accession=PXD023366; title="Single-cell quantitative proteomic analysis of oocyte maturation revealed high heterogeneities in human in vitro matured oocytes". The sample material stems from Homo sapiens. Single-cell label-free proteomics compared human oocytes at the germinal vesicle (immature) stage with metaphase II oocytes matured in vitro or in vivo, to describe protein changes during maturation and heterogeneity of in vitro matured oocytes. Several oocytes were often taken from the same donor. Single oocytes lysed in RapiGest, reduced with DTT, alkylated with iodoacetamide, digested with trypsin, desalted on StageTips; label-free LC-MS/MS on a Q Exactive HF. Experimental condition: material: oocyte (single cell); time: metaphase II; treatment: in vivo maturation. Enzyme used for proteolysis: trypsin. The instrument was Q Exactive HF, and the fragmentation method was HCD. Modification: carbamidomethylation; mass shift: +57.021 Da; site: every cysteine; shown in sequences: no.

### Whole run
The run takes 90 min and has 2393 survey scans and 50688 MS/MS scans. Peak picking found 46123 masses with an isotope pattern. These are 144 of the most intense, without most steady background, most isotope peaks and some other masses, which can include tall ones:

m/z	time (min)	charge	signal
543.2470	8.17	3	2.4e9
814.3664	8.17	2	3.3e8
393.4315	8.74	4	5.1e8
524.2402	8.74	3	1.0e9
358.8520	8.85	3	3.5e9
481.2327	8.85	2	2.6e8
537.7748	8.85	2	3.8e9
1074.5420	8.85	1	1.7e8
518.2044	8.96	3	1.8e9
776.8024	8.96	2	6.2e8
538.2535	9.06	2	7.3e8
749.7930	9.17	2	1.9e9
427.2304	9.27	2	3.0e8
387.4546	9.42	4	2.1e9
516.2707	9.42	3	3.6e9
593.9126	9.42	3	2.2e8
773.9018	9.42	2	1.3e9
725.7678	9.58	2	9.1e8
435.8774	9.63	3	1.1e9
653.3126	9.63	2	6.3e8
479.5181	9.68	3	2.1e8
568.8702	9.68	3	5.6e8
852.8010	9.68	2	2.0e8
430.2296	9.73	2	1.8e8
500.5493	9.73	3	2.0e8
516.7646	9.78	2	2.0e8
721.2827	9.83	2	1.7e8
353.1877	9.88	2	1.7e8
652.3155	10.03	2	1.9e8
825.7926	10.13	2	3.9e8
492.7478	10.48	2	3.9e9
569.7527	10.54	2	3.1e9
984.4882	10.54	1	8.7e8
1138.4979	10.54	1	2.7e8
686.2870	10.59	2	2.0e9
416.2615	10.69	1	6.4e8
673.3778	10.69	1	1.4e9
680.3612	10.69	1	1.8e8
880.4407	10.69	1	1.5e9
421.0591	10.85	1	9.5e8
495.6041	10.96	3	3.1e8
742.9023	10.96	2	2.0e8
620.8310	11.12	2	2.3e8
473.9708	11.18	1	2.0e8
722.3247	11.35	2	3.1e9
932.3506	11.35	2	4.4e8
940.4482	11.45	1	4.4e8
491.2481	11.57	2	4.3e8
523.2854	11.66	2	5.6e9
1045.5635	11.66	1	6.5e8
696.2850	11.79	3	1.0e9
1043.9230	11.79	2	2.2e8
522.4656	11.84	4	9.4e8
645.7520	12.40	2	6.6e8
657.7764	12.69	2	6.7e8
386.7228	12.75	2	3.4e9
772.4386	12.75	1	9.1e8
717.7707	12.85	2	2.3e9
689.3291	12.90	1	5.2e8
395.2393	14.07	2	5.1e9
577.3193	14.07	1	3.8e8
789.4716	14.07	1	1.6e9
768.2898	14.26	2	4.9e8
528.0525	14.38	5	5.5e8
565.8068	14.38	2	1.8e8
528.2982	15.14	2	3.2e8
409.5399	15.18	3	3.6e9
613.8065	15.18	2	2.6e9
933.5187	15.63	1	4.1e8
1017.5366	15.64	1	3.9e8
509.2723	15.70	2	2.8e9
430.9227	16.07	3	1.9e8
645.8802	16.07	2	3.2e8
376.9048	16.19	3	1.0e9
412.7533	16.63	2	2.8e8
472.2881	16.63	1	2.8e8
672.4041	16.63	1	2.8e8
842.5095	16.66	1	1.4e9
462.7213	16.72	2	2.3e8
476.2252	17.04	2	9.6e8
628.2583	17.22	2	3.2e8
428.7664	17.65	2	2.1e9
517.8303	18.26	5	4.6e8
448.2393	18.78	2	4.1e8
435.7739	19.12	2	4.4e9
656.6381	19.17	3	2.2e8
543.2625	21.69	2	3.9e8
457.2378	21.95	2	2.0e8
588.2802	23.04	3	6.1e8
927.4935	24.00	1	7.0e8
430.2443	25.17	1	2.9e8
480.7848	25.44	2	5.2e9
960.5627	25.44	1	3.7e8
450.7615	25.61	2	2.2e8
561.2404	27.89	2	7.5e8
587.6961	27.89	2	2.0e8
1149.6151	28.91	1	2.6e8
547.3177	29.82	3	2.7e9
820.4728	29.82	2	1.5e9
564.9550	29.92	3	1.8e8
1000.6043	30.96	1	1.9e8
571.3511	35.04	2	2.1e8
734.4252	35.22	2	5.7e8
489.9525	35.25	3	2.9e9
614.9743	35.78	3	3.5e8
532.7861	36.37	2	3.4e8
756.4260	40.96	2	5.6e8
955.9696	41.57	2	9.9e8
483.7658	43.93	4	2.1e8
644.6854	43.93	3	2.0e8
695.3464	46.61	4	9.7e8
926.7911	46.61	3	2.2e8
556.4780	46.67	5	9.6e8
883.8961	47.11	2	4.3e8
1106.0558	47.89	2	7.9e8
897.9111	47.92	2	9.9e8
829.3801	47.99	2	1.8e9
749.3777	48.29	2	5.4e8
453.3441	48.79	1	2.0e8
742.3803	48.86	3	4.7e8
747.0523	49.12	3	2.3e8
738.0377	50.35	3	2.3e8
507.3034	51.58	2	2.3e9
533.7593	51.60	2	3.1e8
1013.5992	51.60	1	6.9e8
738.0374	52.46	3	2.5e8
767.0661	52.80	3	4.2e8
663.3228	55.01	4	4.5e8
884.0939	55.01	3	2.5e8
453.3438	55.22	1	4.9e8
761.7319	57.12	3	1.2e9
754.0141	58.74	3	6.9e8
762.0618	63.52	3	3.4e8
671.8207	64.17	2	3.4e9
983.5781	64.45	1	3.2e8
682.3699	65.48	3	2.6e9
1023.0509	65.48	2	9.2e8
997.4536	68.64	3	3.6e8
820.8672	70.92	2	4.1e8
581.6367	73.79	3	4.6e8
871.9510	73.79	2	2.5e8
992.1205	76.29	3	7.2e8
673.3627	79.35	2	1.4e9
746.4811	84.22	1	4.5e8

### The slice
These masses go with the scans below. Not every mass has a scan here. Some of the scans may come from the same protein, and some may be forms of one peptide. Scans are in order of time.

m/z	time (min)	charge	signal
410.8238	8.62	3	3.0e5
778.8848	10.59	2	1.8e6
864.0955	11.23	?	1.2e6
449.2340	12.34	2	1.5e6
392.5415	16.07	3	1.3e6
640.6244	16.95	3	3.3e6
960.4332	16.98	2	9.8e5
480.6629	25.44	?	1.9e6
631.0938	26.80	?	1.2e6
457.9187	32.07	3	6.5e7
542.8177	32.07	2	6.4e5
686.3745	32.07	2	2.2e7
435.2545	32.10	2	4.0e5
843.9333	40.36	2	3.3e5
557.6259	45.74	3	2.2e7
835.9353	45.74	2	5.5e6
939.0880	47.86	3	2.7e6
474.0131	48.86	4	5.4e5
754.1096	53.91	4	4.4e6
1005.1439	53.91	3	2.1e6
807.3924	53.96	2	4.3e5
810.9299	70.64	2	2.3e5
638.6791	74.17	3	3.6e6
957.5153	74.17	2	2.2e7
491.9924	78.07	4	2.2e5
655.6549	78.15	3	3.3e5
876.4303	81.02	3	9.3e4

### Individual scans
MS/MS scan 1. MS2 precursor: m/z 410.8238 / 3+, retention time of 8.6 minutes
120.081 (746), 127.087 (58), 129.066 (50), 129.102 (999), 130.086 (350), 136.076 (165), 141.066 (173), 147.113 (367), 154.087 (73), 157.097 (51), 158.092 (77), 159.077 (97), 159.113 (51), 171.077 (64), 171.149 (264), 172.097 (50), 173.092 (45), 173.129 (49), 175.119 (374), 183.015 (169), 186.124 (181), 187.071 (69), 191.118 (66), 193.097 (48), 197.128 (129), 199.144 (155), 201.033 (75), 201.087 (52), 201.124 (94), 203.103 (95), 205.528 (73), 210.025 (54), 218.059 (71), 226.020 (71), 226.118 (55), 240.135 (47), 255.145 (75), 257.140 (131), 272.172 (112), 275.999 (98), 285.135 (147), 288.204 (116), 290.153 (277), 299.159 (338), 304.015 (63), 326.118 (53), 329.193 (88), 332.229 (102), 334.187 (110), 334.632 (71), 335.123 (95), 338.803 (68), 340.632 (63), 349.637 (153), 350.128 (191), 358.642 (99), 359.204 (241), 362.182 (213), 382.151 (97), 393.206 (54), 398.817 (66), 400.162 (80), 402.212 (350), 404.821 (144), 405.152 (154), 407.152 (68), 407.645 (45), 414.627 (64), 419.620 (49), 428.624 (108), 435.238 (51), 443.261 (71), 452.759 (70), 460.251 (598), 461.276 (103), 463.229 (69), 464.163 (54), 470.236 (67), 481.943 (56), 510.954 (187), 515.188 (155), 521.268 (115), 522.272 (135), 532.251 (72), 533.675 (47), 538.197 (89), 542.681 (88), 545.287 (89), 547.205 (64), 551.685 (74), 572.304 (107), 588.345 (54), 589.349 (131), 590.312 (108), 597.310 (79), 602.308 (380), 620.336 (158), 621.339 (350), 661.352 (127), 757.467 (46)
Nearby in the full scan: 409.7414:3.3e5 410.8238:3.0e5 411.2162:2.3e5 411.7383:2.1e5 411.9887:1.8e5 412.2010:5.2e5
Proposed peptide: HFDDSSEVEK with a calcium ion in place of two protons (+37.947 Da); the site is not settled (strong)
Explained peaks:
mz,ion
120.081,imm(F)
129.102,y1-H2O
130.086,y1-NH3
147.113,y1
257.140,a2
285.135,b2
349.637,y6-H2O++
350.128,y6-NH3++
358.642,y6++
382.151,b3-H2O
400.162,b3
404.821,p-H2O+++
405.152,p-NH3+++
407.152,y7-H2O++
407.645,y7-NH3++
419.620,b7-H2O++
428.624,b7++
515.188,b4
533.675,b9-H2O++
538.197,y9-H2O++
542.681,b9++
547.205,y9++

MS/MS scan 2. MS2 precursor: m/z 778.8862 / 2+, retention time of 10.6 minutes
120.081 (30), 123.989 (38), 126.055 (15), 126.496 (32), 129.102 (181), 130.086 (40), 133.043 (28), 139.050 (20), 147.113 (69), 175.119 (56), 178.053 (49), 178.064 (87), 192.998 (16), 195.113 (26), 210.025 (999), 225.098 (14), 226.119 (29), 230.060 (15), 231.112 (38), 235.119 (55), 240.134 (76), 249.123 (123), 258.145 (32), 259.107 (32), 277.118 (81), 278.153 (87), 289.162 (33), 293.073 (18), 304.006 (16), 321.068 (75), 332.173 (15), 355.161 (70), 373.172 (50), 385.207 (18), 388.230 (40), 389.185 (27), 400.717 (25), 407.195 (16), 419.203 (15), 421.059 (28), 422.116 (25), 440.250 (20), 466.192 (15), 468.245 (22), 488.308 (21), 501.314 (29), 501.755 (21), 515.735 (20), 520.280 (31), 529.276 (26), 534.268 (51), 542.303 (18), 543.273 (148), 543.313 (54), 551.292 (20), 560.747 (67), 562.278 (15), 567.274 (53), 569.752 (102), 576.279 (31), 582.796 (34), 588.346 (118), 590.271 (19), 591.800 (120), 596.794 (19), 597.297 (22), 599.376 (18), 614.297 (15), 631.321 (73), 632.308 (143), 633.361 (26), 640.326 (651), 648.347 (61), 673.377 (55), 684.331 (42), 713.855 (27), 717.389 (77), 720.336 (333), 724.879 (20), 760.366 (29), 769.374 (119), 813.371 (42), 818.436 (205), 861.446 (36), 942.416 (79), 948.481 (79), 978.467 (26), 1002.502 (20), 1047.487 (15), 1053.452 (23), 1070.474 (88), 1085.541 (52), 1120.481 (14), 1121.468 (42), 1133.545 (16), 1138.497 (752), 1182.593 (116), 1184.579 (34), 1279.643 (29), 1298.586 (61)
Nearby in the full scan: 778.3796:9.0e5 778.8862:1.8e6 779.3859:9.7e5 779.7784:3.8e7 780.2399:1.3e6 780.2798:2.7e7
Proposed peptide: EFPPHSTKPQEMK as its M+1 isotope (very strong)
Explained peaks:
mz,ion
120.081,imm(F)
129.102,y1-H2O
130.086,y1-NH3
147.113,y1
249.123,a2
259.107,b2-H2O
277.118,b2
278.153,y2
332.173,int. PPH
355.161,int. PQE
389.185,y3-H2O
407.195,y3
419.203,int. PPHS
534.268,y9-H2O++
543.273,y9++
551.292,int. PHSTK
582.796,y10-H2O++
590.271,b5-H2O
591.800,y10++
614.297,y5-H2O
631.321,y11-H2O++
632.308,y5
640.326,y11++
648.347,int. PPHSTK
713.855,y12++
769.374,p-H2O++
861.446,y7
948.481,y8
1085.541,y9
1182.593,y10
1279.643,y11

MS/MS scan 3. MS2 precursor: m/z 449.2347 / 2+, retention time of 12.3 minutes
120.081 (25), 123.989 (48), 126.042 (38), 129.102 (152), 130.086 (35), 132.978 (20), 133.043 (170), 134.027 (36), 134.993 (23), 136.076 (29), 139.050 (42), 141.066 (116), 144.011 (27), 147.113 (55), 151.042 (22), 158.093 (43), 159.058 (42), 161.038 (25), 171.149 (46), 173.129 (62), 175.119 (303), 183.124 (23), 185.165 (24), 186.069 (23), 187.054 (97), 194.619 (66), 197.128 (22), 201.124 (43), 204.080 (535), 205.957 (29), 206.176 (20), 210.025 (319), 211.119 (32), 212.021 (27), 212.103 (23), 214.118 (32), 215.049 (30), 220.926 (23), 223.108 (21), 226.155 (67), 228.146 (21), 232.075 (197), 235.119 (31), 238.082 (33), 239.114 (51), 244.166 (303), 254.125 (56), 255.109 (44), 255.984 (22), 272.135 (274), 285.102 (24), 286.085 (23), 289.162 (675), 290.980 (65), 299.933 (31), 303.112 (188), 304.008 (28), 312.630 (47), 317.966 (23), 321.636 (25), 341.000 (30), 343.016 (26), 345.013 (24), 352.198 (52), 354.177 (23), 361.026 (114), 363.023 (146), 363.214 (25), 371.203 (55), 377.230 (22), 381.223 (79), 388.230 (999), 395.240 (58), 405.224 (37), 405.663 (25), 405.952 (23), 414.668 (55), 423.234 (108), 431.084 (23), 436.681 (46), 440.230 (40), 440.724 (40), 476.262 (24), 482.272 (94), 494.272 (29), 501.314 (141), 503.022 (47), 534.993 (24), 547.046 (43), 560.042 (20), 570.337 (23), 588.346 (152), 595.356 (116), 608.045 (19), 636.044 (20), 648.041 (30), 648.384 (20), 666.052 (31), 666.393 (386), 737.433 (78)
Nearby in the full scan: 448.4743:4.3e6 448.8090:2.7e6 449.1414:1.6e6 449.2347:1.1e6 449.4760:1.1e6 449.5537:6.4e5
Proposed peptide: CAALTHPK (very strong)
Explained peaks:
mz,ion
129.102,y1-H2O
130.086,y1-NH3
133.043,a1
147.113,y1
204.080,a2
226.155,y2-H2O
232.075,b2
244.166,y2
285.102,b3-H2O
303.112,b3
352.198,int. LTH
363.214,y3-H2O
381.223,y3
423.234,int. ALTH
440.230,p-H2O++
440.724,p-NH3++
482.272,y4
595.356,y5
648.384,y6-H2O
666.393,y6
737.433,y7

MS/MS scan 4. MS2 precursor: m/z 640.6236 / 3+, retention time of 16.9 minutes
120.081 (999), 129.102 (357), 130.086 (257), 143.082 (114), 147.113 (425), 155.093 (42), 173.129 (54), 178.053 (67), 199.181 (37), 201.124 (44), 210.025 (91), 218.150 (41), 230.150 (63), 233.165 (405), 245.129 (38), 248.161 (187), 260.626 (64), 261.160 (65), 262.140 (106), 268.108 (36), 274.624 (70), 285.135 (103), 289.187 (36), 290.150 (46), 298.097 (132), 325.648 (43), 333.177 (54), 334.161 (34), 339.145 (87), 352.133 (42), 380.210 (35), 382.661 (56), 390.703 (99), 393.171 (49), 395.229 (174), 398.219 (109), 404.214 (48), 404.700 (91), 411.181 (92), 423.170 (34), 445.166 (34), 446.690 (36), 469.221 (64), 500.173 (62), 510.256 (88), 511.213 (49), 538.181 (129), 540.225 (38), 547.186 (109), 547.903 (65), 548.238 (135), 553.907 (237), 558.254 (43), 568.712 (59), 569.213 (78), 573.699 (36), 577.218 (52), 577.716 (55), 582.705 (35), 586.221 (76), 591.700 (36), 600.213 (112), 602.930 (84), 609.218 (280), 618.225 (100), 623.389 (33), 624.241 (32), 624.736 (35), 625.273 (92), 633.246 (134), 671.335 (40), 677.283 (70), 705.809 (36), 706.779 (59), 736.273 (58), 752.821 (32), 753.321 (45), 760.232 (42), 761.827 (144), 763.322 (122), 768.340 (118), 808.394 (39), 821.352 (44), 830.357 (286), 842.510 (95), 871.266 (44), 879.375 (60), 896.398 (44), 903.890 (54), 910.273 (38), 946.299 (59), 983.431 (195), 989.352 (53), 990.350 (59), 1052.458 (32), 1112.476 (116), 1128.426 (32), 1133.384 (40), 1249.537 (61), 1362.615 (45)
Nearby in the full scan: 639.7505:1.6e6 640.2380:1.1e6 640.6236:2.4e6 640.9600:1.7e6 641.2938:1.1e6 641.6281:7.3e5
Proposed peptide: LFHCLHESQEEDFTK (very strong)
Explained peaks:
mz,ion
120.081,imm(F)
129.102,y1-H2O
130.086,y1-NH3
147.113,y1
230.150,y2-H2O
233.165,a2
248.161,y2
261.160,b2
285.135,int. FH
298.097,int. HC
380.210,b3-H2O
395.229,y3
398.219,b3
404.700,b6++
411.181,int. HCL
445.166,int. FHC
469.221,b7++
510.256,y4
540.225,int. CLHE
548.238,int. HCLH
553.907,y13+++
558.254,b4
602.930,y14+++
625.273,y10++
671.335,b5
705.809,b11++
752.821,y12-H2O++
753.321,y12-NH3++
761.827,y12++
763.322,b12++
768.340,y6
808.394,b6
821.352,y13-H2O++
830.357,y13++
879.375,y7-NH3
896.398,y7
903.890,y14++
983.431,y8
1112.476,y9
1249.537,y10
1362.615,y11

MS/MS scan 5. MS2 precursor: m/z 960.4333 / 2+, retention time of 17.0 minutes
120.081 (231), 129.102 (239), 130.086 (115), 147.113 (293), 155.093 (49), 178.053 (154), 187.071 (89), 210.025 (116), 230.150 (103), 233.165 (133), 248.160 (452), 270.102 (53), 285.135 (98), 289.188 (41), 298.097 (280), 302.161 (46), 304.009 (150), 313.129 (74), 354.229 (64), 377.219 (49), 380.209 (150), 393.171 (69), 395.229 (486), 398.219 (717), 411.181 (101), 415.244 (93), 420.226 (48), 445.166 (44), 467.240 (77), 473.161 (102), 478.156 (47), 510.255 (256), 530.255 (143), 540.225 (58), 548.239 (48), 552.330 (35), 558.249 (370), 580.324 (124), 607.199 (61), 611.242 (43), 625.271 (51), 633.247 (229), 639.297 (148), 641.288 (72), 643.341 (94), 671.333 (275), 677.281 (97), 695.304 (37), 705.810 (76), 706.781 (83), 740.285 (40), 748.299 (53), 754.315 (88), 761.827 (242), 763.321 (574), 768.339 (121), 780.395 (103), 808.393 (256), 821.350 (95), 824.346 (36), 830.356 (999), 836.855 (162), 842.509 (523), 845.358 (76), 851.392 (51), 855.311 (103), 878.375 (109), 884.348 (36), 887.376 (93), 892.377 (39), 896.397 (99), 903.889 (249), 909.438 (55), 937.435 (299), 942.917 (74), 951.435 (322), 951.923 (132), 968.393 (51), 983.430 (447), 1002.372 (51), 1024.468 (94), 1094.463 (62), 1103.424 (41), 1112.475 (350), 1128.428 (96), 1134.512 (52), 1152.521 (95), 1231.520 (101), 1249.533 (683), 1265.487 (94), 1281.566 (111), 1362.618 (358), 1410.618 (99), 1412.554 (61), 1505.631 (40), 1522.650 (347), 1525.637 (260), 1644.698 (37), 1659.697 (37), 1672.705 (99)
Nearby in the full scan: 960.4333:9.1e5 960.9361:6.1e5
The same neutral mass as scan 4, at another charge and at about the same time. Recurring here: scan 4's y8, y9, y10, y10++, y11, y12++, y13++ and y14++.
Proposed peptide: LFHCLHESQEEDFTK (very strong)
Explained peaks:
mz,ion
120.081,imm(F)
129.102,y1-H2O
130.086,y1-NH3
147.113,y1
230.150,y2-H2O
233.165,a2
248.160,y2
270.102,int. HC-CO
285.135,int. FH
298.097,int. HC
377.219,y3-H2O
380.209,b3-H2O
395.229,y3
398.219,b3
411.181,int. HCL
445.166,int. FHC
510.255,y4
530.255,a4
540.225,int. CLHE
548.239,int. HCLH
558.249,b4
625.271,y10++
639.297,y5
641.288,b10++
643.341,a5
671.333,b5
705.810,b11++
754.315,b12-H2O++
761.827,y12++
763.321,b12++
768.339,y6
780.395,a6
808.393,b6
821.350,y13-H2O++
830.356,y13++
836.855,b13++
887.376,b14++
896.397,y7
903.889,y14++
909.438,a7
937.435,b7
951.435,p-H2O++
951.923,p-NH3++
983.430,y8
1024.468,b8
1094.463,y9-H2O
1112.475,y9
1134.512,b9-H2O
1152.521,b9
1231.520,y10-H2O
1249.533,y10
1281.566,b10
1362.618,y11
1410.618,b11
1505.631,y12-NH3
1522.650,y12
1525.637,b12
1659.697,y13
1672.705,b13

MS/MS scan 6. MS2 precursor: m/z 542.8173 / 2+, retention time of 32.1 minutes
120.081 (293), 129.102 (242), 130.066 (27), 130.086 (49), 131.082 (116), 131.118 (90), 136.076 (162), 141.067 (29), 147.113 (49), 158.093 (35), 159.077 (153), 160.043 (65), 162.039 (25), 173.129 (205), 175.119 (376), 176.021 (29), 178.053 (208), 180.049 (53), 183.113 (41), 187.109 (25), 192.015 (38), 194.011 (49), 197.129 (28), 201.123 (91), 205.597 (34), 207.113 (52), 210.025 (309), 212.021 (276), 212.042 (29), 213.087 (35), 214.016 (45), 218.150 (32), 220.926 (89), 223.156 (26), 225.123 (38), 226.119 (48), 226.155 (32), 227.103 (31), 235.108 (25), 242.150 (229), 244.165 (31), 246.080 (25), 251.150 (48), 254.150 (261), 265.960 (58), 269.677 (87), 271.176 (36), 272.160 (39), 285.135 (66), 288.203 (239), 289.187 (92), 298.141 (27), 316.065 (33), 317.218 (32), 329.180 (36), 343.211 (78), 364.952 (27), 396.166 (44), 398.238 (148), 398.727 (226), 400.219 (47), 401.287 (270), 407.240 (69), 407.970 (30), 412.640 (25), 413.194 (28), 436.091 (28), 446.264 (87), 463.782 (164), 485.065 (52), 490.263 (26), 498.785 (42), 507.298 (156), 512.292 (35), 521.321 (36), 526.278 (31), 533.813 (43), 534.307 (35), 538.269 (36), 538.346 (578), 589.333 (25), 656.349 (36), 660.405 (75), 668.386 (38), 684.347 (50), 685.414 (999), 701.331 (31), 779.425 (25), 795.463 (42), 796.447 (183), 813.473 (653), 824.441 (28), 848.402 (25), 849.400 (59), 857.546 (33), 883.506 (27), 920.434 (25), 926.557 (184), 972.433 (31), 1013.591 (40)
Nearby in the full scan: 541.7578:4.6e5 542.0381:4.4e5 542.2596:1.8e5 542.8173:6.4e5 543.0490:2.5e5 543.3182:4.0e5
Proposed peptide: ASLQFHILR (very strong)
Explained peaks:
mz,ion
120.081,imm(F)
131.082,a2
141.067,b2-H2O
158.093,y1-NH3
159.077,b2
173.129,int. SL-CO
175.119,y1
183.113,int. SL-H2O
201.123,int. SL
223.156,int. HI-CO
242.150,int. LQ
244.165,a3
251.150,int. HI
254.150,b3-H2O
269.677,y4++
271.176,y2-NH3
272.160,b3
285.135,int. FH
288.203,y2
329.180,int. SLQ
343.211,y5++
398.727,y6-NH3++
400.219,b4
401.287,y3
407.240,y6++
413.194,int. QFH
463.782,y7++
498.785,y8-NH3++
507.298,y8++
521.321,y4-NH3
526.278,int. LQFH
533.813,p-H2O++
534.307,p-NH3++
538.346,y4
656.349,a6
668.386,y5-NH3
684.347,b6
685.414,y5
779.425,b7-H2O
796.447,y6-NH3
813.473,y6
926.557,y7
1013.591,y8

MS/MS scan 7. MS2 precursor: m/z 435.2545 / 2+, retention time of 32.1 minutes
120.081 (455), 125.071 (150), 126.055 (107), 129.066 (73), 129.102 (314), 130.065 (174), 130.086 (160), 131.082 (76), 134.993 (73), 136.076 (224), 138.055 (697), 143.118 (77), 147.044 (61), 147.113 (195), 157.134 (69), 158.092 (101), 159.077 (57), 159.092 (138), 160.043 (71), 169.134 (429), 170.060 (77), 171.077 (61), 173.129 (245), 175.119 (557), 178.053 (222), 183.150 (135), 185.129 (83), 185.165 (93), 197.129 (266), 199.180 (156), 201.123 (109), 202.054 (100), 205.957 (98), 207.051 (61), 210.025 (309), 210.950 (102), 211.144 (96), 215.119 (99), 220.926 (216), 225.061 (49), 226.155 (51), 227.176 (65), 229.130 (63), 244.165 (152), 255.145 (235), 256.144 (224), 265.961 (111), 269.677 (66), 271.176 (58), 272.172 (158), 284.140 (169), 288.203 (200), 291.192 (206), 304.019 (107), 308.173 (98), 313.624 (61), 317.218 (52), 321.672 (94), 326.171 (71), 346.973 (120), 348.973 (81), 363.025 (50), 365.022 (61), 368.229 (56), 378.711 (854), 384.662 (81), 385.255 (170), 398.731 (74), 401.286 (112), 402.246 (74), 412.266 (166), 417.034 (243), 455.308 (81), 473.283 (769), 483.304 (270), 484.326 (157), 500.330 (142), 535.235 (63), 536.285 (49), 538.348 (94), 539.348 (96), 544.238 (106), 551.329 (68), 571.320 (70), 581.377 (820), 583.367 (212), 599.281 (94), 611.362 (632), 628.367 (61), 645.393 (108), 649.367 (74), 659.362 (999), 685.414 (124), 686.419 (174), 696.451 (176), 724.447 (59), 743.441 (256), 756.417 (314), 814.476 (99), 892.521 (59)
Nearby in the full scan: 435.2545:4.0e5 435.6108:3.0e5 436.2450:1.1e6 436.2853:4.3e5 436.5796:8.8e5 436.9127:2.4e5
Proposed peptide: IPWANLR (very strong)
Explained peaks:
mz,ion
158.092,y1-NH3
159.092,imm(W)
175.119,y1
183.150,a2
211.144,b2
271.176,y2-NH3
288.203,y2
321.672,y5-NH3++
378.711,y6++
402.246,y3
473.283,y4
659.362,y5
756.417,y6

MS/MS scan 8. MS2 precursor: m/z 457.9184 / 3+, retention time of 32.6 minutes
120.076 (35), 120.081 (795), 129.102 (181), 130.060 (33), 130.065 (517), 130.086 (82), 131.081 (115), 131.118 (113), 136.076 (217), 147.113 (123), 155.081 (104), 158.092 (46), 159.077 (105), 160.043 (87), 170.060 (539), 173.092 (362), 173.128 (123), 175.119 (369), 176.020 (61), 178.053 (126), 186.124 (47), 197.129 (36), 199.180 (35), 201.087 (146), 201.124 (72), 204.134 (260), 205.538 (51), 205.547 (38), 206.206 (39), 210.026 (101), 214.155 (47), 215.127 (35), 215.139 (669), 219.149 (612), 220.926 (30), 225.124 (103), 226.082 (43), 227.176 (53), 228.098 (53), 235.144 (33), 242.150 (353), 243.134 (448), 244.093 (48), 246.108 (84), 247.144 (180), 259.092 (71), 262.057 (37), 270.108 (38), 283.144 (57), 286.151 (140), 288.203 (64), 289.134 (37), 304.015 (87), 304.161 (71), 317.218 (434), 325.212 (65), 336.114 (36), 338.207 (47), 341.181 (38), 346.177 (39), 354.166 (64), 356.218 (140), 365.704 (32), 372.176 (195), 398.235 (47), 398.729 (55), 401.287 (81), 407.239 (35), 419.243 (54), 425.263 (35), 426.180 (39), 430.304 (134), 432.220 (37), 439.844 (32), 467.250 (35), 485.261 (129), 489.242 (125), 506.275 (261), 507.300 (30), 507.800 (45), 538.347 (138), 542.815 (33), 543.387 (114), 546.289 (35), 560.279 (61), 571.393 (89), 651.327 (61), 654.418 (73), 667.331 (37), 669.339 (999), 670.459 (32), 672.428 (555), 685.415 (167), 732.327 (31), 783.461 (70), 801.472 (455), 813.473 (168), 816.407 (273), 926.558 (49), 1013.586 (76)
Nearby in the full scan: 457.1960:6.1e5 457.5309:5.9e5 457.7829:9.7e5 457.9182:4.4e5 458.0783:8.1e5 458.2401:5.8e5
Relative to scan 6, the neutral mass is about 287.11 Da heavier. The two peak together, so the shorter may have broken off the longer in the ion source. Recurring here: that scan's y3, y4, y5, y6, y6++, y7, y8 and y8++.
Proposed peptide: AESASLQFHILR (very strong)
Explained peaks:
mz,ion
120.081,imm(F)
158.092,y1-NH3
173.092,a2
175.119,y1
201.087,b2
270.108,b3-H2O
288.203,y2
398.729,y6-NH3++
401.287,y3
407.239,y6++
507.300,y8++
538.347,y4
542.815,y9++
685.415,y5
813.473,y6
926.558,y7
1013.586,y8
Probable co-eluting peptide: IEELILGK [z=2] - y1 147.113, y2 204.134, b2 243.134, y3 317.218, b3 372.176, y4 430.304, b4 485.261, y5 543.387, y6 672.428, y7 801.472

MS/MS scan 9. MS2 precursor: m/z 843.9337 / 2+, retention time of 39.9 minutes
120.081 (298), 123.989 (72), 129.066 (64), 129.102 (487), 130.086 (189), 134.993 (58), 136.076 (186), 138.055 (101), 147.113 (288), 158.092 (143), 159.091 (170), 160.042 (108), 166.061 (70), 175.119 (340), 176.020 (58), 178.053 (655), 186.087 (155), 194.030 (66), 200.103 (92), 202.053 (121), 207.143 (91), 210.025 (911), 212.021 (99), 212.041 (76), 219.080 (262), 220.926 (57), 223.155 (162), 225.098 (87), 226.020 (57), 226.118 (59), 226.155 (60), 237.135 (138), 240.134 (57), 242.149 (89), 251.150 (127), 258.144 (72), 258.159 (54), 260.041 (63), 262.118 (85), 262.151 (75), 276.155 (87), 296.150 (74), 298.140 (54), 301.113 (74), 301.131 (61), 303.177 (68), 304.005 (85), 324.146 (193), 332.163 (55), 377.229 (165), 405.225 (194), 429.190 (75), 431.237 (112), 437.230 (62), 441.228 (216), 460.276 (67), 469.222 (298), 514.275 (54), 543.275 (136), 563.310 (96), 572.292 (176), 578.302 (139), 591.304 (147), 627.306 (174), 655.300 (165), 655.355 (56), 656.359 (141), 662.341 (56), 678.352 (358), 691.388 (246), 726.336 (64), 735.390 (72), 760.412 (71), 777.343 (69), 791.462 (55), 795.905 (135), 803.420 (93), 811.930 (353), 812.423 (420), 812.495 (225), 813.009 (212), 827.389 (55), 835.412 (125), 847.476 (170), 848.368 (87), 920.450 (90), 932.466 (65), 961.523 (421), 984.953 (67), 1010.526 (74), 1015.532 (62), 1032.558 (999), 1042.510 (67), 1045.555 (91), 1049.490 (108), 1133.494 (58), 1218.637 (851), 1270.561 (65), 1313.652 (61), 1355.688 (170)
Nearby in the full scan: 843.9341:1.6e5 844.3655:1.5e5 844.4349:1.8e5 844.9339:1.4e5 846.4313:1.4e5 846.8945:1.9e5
Proposed peptide: AM[+15.9949]LHWANGVLFQQR (very strong)
Explained peaks:
mz,ion
120.081,imm(F)
158.092,y1-NH3
159.091,imm(W)
175.119,y1
219.080,b2
303.177,y2
332.163,b3
405.225,b4-CH4SO
429.190,int. WANG
431.237,y3
437.230,int. LHW
441.228,a4
469.222,b4
578.302,y4
591.304,b5-CH4SO
627.306,a5
655.300,b5
662.341,b6-CH4SO
678.352,y11++
691.388,y5
726.336,b6
811.930,p-CH4SO++
835.412,p-NH3++
847.476,y7
961.523,y8
1015.532,y9-NH3
1032.558,y9
1045.555,b10-CH4SO
1218.637,y10
1355.688,y11

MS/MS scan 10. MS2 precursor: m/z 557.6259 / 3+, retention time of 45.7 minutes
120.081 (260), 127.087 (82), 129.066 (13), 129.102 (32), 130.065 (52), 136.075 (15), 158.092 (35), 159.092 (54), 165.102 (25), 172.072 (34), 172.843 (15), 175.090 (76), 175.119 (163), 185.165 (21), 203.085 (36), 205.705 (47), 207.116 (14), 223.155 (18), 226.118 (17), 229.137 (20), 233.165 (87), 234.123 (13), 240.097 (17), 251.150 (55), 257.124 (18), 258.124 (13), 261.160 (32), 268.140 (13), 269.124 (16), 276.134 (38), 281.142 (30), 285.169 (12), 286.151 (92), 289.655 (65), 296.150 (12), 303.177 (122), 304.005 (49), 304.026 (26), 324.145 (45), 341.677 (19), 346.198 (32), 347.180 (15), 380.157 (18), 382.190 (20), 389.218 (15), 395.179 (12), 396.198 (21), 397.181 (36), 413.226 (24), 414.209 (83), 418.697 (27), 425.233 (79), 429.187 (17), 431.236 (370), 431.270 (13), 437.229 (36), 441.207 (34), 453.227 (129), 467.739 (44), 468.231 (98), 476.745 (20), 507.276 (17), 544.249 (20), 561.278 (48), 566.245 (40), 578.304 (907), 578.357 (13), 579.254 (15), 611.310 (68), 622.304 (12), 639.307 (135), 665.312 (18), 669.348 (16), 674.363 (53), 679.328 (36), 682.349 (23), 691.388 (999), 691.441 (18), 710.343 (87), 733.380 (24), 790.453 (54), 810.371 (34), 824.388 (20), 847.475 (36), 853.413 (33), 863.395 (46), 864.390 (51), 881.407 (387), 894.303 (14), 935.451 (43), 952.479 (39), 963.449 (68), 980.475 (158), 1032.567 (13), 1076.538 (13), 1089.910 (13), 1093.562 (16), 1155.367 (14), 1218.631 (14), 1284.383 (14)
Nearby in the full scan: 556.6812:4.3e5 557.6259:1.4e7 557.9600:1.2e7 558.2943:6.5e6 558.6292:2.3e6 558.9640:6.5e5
Relative to scan 9, the neutral mass is about 16.00 Da lighter. Shared peaks include that scan's y1, y2, y3, y4, y5, y7, y9 and y10. Moved by the same mass: scan 9's b2 to 203.085, b4 to 453.227, b5 to 639.307, b6 to 710.343.
Proposed peptide: AMLHWANGVLFQQR (very strong)
Explained peaks:
mz,ion
120.081,imm(F)
158.092,y1-NH3
159.092,imm(W)
172.072,int. NG
175.090,a2
175.119,y1
203.085,b2
223.155,int. LH-CO
233.165,int. LF-CO
251.150,int. LH
257.124,int. QQ
258.124,int. WA
261.160,int. LF
276.134,int. FQ
281.142,y4-NH3++
285.169,y2-H2O
286.151,y2-NH3
289.655,y4++
296.150,int. HW-CO
303.177,y2
324.145,int. HW
346.198,y5++
382.190,int. MLH
389.218,int. LFQ
395.179,int. HWA
413.226,y3-H2O
414.209,y3-NH3
425.233,a4
429.187,int. WANG
431.236,y3
437.229,int. LHW
441.207,b8++
453.227,b4
561.278,y4-NH3
578.304,y4
611.310,a5
639.307,b5
674.363,y5-NH3
682.349,a6
691.388,y5
710.343,b6
790.453,y6
824.388,b7
847.475,y7
853.413,a8
863.395,b8-H2O
881.407,b8
952.479,a9
963.449,b9-NH3
980.475,b9
1032.567,y9
1076.538,b10-NH3
1093.562,b10
1218.631,y10

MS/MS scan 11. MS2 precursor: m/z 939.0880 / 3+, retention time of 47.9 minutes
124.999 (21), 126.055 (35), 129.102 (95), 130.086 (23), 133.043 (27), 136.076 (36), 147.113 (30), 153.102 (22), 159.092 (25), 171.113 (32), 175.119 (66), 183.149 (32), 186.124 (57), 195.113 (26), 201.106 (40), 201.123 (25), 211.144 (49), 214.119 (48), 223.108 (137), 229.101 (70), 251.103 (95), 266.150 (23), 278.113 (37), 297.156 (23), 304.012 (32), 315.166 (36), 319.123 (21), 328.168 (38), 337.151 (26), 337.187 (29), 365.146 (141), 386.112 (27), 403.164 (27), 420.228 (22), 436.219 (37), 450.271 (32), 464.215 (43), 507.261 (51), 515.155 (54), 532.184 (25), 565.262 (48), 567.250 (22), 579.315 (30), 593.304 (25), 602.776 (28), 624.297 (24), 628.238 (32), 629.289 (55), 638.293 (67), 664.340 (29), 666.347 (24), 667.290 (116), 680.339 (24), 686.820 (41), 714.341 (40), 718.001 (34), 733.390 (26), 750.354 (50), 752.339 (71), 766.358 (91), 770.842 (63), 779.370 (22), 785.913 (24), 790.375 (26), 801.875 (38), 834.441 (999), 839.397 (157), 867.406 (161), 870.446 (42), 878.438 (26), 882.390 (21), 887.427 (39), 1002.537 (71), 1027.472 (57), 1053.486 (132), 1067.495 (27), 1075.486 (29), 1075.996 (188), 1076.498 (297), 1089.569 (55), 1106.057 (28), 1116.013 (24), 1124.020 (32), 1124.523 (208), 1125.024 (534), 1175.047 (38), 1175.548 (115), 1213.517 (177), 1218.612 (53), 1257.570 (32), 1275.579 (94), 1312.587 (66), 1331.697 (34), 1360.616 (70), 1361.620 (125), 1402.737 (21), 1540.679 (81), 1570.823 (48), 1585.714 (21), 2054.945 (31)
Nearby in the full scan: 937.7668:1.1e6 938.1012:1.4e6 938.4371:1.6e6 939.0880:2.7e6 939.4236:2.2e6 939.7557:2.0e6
Proposed peptide: KNETLFHSCSAPMVCWTVCSCLK (very strong)
Explained peaks:
mz,ion
129.102,y1-H2O
130.086,y1-NH3
133.043,imm(C(cam))
147.113,y1
159.092,imm(W)
328.168,int. PMV
420.228,y3
507.261,y4
602.776,b10++
629.289,b11-H2O++
638.293,b11++
667.290,y5
686.820,b12++
733.390,b6
752.339,b13++
766.358,y6
770.842,y12++
801.875,b14++
867.406,y7
870.446,b7
1053.486,y8
1213.517,y9
1257.570,b11-H2O
1275.579,b11
1312.587,y10
1540.679,y12
1585.714,b14-NH3

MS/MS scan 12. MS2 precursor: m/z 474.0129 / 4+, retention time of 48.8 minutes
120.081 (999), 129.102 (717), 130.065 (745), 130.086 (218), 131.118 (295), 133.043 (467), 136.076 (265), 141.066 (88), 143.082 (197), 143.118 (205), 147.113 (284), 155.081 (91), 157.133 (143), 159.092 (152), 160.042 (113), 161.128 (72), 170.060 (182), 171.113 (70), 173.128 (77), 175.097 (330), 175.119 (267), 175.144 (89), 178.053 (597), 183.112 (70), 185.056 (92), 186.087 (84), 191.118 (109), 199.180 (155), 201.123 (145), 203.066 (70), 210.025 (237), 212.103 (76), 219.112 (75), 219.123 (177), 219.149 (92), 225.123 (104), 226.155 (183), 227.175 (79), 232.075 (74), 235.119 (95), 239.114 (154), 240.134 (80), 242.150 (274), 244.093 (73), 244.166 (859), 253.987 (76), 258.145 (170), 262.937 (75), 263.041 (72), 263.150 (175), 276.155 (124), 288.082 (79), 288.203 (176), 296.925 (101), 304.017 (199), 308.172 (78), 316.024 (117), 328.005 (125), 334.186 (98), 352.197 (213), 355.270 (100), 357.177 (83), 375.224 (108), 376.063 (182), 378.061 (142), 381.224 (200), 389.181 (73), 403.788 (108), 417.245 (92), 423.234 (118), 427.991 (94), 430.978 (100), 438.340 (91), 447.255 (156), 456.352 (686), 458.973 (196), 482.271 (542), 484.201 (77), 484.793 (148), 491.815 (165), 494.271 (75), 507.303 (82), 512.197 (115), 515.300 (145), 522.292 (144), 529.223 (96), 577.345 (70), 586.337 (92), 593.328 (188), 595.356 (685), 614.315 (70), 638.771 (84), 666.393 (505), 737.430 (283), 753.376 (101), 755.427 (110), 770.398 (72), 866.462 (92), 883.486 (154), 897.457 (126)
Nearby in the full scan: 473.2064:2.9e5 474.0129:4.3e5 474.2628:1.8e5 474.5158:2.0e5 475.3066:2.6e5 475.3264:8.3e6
Relative to scan 3, the neutral mass is about 995.57 Da heavier. Recurring here: scan 3's y1, y2, y3, y4, y5, y6 and y7.
Proposed peptide: LQDDGIKLLCAALTHPK (very strong)
Explained peaks:
mz,ion
129.102,y1-H2O
130.086,y1-NH3
133.043,imm(C(cam))
147.113,y1
191.118,y3++
225.123,b2-NH3
226.155,y2-H2O
242.150,b2
244.166,y2
288.082,int. DDG
334.186,int. LTH-H2O
352.197,int. LTH
355.270,int. IKL
357.177,b3
381.224,y3
423.234,int. ALTH
482.271,y4
512.197,b5-NH3
515.300,int. KLLC
529.223,b5
577.345,y5-H2O
595.356,y5
666.393,y6
737.430,y7
753.376,b7-NH3
770.398,b7
866.462,b8-NH3
883.486,b8
897.457,y8

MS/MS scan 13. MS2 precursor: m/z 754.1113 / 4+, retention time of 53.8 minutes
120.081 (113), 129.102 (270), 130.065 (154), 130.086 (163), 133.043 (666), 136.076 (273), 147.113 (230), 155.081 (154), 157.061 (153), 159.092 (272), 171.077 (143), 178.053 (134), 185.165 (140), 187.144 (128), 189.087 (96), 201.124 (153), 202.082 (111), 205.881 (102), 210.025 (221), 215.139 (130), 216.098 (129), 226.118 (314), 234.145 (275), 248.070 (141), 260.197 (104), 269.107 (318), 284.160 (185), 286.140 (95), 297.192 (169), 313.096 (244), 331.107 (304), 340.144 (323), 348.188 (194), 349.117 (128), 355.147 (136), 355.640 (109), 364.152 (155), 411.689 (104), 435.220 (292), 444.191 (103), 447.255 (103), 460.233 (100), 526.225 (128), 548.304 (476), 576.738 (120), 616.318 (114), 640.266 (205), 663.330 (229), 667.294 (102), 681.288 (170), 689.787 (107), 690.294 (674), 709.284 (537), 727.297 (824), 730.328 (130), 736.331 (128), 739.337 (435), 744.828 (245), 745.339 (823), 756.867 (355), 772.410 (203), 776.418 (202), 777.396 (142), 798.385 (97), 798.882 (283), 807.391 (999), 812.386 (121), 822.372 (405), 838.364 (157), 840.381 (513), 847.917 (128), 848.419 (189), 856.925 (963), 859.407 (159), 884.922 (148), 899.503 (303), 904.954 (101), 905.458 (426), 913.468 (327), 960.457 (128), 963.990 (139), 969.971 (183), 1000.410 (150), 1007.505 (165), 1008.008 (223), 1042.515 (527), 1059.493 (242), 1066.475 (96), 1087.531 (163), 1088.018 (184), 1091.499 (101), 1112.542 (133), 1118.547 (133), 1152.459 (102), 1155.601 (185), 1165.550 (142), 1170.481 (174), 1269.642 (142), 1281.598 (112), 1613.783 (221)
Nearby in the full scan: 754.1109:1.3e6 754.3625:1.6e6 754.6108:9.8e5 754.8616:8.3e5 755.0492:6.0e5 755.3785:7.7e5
Proposed peptide: MHAWNSICSTLVTNENLHELDLSNSK (very strong)
Explained peaks:
mz,ion
129.102,y1-H2O
130.086,y1-NH3
133.043,imm(C(cam))
147.113,y1
159.092,imm(W)
171.077,int. ST-H2O
187.144,int. TL-CO
189.087,int. ST
201.124,int. SI
202.082,int. NS
215.139,int. TL
216.098,int. TN
234.145,y2
248.070,int. CS
269.107,b2
331.107,int. CST-H2O
340.144,b3
348.188,y3
349.117,int. CST
355.147,b6-H2O++
355.640,b6-NH3++
364.152,b6++
411.689,b7-H2O++
435.220,y4
526.225,b4
548.304,y5
640.266,b5
663.330,y6
709.284,b6-H2O
727.297,b6
756.867,y13++
776.418,y7
798.385,y14-H2O++
798.882,y14-NH3++
807.391,y14++
812.386,a7
822.372,b7-H2O
840.381,b7
847.917,y15-H2O++
848.419,y15-NH3++
856.925,y15++
904.954,y16-NH3++
905.458,y8
913.468,y16++
963.990,y17++
1000.410,b8
1007.505,y18++
1008.008,y18++ M+1
1042.515,y9
1087.531,y19++
1155.601,y10
1170.481,b10-H2O
1269.642,y11
1281.598,b22-NH3++
1613.783,y14
Probable co-eluting peptide: GPAVGIDLGTTYSCVGVFQHGK [z=3] - b2 155.081, b3 226.118, y5 616.318, y7 772.410, y10 1118.547

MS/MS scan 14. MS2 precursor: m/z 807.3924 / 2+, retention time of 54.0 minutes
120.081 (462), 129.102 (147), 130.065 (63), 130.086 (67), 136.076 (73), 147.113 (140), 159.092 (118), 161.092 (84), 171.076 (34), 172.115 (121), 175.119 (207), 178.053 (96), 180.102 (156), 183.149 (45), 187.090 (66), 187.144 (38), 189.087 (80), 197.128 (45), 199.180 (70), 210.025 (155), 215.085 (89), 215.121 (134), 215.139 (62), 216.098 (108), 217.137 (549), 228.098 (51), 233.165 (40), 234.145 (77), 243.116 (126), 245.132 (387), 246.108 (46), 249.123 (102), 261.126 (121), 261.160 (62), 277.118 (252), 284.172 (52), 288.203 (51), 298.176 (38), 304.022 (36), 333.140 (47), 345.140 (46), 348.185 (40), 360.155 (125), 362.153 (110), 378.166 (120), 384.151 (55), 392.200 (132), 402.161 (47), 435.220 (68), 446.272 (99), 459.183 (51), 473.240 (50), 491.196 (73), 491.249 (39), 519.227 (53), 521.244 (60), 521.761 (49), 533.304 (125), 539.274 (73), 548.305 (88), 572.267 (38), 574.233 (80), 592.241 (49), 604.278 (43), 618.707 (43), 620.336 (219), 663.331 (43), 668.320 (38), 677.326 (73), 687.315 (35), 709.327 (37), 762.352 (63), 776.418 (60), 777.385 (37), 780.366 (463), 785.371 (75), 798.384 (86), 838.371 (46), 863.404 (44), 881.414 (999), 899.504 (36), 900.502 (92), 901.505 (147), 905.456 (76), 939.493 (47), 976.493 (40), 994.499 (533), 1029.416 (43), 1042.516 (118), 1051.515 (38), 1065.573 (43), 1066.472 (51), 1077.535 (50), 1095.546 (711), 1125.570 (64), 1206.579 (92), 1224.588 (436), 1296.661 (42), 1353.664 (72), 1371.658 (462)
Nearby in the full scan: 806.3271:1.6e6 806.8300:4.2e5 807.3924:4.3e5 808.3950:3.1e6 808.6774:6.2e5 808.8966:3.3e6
Relative to scan 13, the neutral mass is about 1399.65 Da lighter. The peaks in common include that scan's y2, y3, y4, y5, y6, y7, y8 and y9.
Proposed peptide: TNENLHELDLSNSK (strong)
Explained peaks:
mz,ion
129.102,y1-H2O
130.086,y1-NH3
147.113,y1
216.098,b2
234.145,y2
345.140,b3
348.185,y3
435.220,y4
459.183,b4
521.761,y9++
548.305,y5
572.267,b5
663.331,y6
709.327,b6
776.418,y7
798.384,p-H2O++
838.371,b7
905.456,y8
1042.516,y9
1066.472,b9

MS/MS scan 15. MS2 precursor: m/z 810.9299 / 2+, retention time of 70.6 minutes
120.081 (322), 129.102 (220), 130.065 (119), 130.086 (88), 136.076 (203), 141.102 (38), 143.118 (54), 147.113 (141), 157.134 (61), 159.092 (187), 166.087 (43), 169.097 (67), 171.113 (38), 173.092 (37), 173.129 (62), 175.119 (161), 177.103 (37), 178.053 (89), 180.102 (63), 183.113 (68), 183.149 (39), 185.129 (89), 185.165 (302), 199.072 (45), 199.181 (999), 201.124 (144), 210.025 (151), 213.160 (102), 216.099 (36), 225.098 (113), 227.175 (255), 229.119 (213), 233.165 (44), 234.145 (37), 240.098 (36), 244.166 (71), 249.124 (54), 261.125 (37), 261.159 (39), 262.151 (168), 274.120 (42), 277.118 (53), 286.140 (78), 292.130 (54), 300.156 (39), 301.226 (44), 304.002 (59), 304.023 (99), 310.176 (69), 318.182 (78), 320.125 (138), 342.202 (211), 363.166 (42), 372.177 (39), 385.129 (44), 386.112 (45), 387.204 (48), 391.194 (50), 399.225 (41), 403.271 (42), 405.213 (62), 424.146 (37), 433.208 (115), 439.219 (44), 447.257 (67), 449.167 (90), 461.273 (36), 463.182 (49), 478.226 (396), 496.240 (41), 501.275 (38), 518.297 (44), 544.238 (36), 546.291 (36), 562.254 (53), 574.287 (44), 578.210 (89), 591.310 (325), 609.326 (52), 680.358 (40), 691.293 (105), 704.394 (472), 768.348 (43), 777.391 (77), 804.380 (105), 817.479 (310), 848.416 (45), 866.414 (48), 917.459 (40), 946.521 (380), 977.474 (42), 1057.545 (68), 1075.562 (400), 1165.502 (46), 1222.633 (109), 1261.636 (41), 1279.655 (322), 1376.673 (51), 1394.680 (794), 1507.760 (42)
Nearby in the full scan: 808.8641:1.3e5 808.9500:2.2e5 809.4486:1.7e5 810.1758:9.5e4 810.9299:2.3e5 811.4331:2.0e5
Proposed peptide: IIDGFEEIIISESR (very strong)
Explained peaks:
mz,ion
120.081,imm(F)
173.129,int. IS-CO
175.119,y1
183.113,int. IS-H2O
199.181,a2
201.124,int. IS
227.175,b2
229.119,int. ID
249.124,int. FE-CO
262.151,y2
277.118,int. FE
286.140,int. IDG
320.125,int. DGF
342.202,b3
372.177,int. EEI
391.194,y3
399.225,b4
433.208,int. IDGF
449.167,int. DGFE
463.182,int. GFEE
478.226,y4
518.297,a5
546.291,b5
574.287,y5-NH3
591.310,y5
704.394,y6
804.380,b7
817.479,y7
917.459,b8
946.521,y8
1057.545,y9-H2O
1075.562,y9
1222.633,y10
1261.636,y11-H2O
1279.655,y11
1376.673,y12-H2O
1394.680,y12
1507.760,y13

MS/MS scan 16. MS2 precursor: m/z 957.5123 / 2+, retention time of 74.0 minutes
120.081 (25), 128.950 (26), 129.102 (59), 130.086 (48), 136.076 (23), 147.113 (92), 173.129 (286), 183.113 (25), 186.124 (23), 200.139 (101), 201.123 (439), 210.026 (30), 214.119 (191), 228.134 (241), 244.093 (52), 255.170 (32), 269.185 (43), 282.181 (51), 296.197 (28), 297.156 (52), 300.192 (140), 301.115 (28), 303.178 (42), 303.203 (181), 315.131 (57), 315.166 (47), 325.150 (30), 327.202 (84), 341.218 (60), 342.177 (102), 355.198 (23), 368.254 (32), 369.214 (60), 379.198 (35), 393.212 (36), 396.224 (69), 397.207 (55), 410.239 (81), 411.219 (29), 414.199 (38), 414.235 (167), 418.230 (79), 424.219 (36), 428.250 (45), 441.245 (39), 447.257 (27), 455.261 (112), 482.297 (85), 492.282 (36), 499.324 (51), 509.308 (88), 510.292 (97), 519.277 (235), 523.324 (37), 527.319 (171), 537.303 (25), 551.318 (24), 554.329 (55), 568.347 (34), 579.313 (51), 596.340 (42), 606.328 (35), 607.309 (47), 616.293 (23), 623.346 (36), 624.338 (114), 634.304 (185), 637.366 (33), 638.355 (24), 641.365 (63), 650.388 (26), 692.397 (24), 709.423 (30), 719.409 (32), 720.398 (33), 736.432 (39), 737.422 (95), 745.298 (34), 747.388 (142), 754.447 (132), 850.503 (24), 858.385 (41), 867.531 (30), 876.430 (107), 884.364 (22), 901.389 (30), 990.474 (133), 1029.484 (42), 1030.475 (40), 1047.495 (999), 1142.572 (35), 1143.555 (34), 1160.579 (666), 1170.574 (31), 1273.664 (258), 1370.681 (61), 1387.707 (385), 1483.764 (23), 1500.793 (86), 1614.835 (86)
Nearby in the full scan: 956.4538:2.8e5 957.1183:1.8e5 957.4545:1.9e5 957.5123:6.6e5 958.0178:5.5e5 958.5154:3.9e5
Proposed peptide: SLVNLNLLGNELDTDGVK (very strong)
Explained peaks:
mz,ion
129.102,y1-H2O
130.086,y1-NH3
147.113,y1
173.129,a2
183.113,b2-H2O
186.124,int. VN-CO
200.139,int. NL-CO
201.123,b2
214.119,int. VN
228.134,int. NL
244.093,int. NE
282.181,b3-H2O
300.192,b3
301.115,int. GNE
303.203,y3
327.202,int. LVN
341.218,int. LNL
342.177,int. NLN
396.224,b4-H2O
397.207,b4-NH3
414.199,int. LGNE
414.235,b4
418.230,y4
441.245,int. VNLN
455.261,int. NLNL
499.324,a5
509.308,b5-H2O
510.292,b5-NH3
519.277,y5
527.319,b5
616.293,y6-H2O
623.346,b6-H2O
624.338,b6-NH3
634.304,y6
641.365,b6
736.432,b7-H2O
737.422,b7-NH3
747.388,y7
754.447,b7
850.503,b8-NH3
867.531,b8
876.430,y8
990.474,y9
1029.484,y10-H2O
1030.475,y10-NH3
1047.495,y10
1142.572,y11-H2O
1143.555,y11-NH3
1160.579,y11
1273.664,y12
1370.681,y13-NH3
1387.707,y13
1483.764,y14-NH3
1500.793,y14
1614.835,y15

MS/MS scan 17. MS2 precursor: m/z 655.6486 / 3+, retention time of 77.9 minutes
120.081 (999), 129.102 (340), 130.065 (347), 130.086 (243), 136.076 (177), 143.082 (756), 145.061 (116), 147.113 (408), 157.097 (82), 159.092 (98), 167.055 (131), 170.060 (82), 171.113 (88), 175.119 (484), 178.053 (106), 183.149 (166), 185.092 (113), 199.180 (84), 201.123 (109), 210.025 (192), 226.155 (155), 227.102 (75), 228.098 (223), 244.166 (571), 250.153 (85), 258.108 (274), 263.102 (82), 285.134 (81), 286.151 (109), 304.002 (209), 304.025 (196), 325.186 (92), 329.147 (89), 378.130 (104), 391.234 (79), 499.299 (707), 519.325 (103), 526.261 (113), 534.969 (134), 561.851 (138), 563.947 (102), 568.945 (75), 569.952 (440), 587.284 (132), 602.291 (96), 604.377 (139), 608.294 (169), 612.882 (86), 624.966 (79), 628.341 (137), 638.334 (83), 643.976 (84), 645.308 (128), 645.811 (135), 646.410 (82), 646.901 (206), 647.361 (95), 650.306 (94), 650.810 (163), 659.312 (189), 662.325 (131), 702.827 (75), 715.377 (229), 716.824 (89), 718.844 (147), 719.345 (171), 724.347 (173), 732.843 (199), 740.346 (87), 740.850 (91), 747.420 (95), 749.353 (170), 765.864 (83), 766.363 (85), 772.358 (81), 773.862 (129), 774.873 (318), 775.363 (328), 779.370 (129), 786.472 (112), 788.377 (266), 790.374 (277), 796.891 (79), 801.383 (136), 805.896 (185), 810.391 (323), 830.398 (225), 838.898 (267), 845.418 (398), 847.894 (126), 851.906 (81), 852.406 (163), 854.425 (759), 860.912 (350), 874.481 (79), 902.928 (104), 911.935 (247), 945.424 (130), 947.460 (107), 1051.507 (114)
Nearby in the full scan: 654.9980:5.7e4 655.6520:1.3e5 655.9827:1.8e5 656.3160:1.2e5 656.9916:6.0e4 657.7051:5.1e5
Proposed peptide: AADPLNLSFLLDEHFPK + a calcium ion in place of two protons (+37.947 Da) (site open) (strong)
Explained peaks:
mz,ion
120.081,imm(F)
129.102,y1-H2O
130.086,y1-NH3
143.082,b2
147.113,y1
226.155,y2-H2O
244.166,y2
258.108,b3
325.186,int. PLN
391.234,y3
569.952,y14+++
608.294,y15+++
740.346,y12-H2O++
740.850,y12-NH3++
749.353,y12++
796.891,y13-H2O++
805.896,y13++
845.418,y14-H2O++
854.425,y14++
902.928,y15-H2O++
911.935,y15++
947.460,y16++

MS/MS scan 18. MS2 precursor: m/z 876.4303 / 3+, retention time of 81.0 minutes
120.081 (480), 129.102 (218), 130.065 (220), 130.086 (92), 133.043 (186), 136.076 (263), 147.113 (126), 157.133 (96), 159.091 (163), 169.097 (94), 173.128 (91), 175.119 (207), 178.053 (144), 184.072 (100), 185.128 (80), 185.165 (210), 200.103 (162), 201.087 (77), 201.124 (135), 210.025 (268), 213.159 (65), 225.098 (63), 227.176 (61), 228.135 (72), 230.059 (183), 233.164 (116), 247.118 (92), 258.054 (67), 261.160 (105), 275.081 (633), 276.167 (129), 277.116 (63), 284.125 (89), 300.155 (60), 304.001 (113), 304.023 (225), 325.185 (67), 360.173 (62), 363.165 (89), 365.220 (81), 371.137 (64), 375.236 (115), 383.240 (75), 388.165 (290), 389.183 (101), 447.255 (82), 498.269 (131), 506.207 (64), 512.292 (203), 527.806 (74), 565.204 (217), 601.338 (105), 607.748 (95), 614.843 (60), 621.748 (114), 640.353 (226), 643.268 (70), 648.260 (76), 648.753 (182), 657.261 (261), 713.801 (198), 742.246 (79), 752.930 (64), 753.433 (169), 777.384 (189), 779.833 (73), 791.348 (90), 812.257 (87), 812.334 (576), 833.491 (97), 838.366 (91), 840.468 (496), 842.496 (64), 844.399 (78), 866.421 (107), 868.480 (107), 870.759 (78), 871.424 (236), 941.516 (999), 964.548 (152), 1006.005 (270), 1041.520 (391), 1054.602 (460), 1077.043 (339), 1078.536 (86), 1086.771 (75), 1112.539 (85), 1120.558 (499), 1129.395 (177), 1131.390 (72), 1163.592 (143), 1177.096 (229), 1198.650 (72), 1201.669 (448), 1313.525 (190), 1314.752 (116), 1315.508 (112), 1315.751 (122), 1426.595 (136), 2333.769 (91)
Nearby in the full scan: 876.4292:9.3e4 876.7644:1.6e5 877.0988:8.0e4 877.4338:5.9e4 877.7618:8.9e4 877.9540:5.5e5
Proposed peptide: CNLSAASCQDLALFLTSIQHVTR with a sodium ion in place of a proton (+21.982 Da) (unlocalised) (strong)
Explained peaks:
mz,ion
120.081,imm(F)
133.043,a1
157.133,int. LA-CO
173.128,int. LS-CO
175.119,y1
185.128,int. LA
201.124,int. LS
228.135,int. NL
233.164,int. LF-CO
258.054,b2-NH3
261.160,int. LF
275.081,b2
276.167,y2
360.173,a3
371.137,b3-NH3
375.236,y3
388.165,b3
512.292,y4
527.806,y9++
601.338,y10++
640.353,y5
753.433,y6
840.468,y7
870.759,p-NH3+++
941.516,y8
1006.005,y17++
1041.520,y18++
1054.602,y9
1077.043,y19++
1120.558,y20++
1129.395,b10
1177.096,y21++
1201.669,y10
1313.525,b12
1314.752,y11
1315.751,y11 M+1
1426.595,b13

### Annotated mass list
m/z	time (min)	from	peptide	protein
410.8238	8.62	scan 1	HFDDSSEVEK + a calcium ion in place of two protons (+37.947 Da) (site open)	NLRP13
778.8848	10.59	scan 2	EFPPHSTKPQEMK as its M+1 isotope	NLRP13
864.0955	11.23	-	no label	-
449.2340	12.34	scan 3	CAALTHPK	NLRP13
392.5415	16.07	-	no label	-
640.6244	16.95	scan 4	LFHCLHESQEEDFTK	NLRP13
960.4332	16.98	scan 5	LFHCLHESQEEDFTK	NLRP13
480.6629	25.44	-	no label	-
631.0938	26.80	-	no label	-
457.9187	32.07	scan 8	AESASLQFHILR	NLRP13
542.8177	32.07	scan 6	ASLQFHILR	NLRP13
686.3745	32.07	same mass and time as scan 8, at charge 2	AESASLQFHILR	NLRP13
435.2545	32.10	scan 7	IPWANLR	NLRP13
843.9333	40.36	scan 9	AM[+15.9949]LHWANGVLFQQR	NLRP13
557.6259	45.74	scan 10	AMLHWANGVLFQQR	NLRP13
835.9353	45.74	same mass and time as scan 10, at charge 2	AMLHWANGVLFQQR	NLRP13
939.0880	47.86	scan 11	KNETLFHSCSAPMVCWTVCSCLK	NLRP13
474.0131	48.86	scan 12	LQDDGIKLLCAALTHPK	NLRP13
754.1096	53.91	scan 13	MHAWNSICSTLVTNENLHELDLSNSK	NLRP13
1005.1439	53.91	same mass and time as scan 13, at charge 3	MHAWNSICSTLVTNENLHELDLSNSK	NLRP13
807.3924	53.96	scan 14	TNENLHELDLSNSK	NLRP13
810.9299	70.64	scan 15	IIDGFEEIIISESR	NLRP13
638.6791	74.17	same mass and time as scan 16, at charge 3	SLVNLNLLGNELDTDGVK	NLRP13
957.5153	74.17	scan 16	SLVNLNLLGNELDTDGVK	NLRP13
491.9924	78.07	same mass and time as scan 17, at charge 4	AADPLNLSFLLDEHFPK plus a calcium ion in place of two protons (+37.947 Da), site not determined	NLRP13
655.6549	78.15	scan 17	AADPLNLSFLLDEHFPK with a calcium ion in place of two protons (+37.947 Da) (unlocalised)	NLRP13
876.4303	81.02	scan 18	CNLSAASCQDLALFLTSIQHVTR + a sodium ion in place of a proton (+21.982 Da) (site open)	NLRP13

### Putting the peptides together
- Scans 1, 2, 3, 4, 5, 6, 7, 8, 9, 10, 11, 12, 13, 14, 15, 16, 17 and 18: 16 peptides of NACHT, LRR and PYD domains-containing protein 13 (NLRP13, Q86W25). These scans cover residues 55-78, 248-261, 309-322, 398-407, 414-436, 555-567, 626-652, 712-737, 820-842, 850-866 and 1009-1026 of its 1043 residues.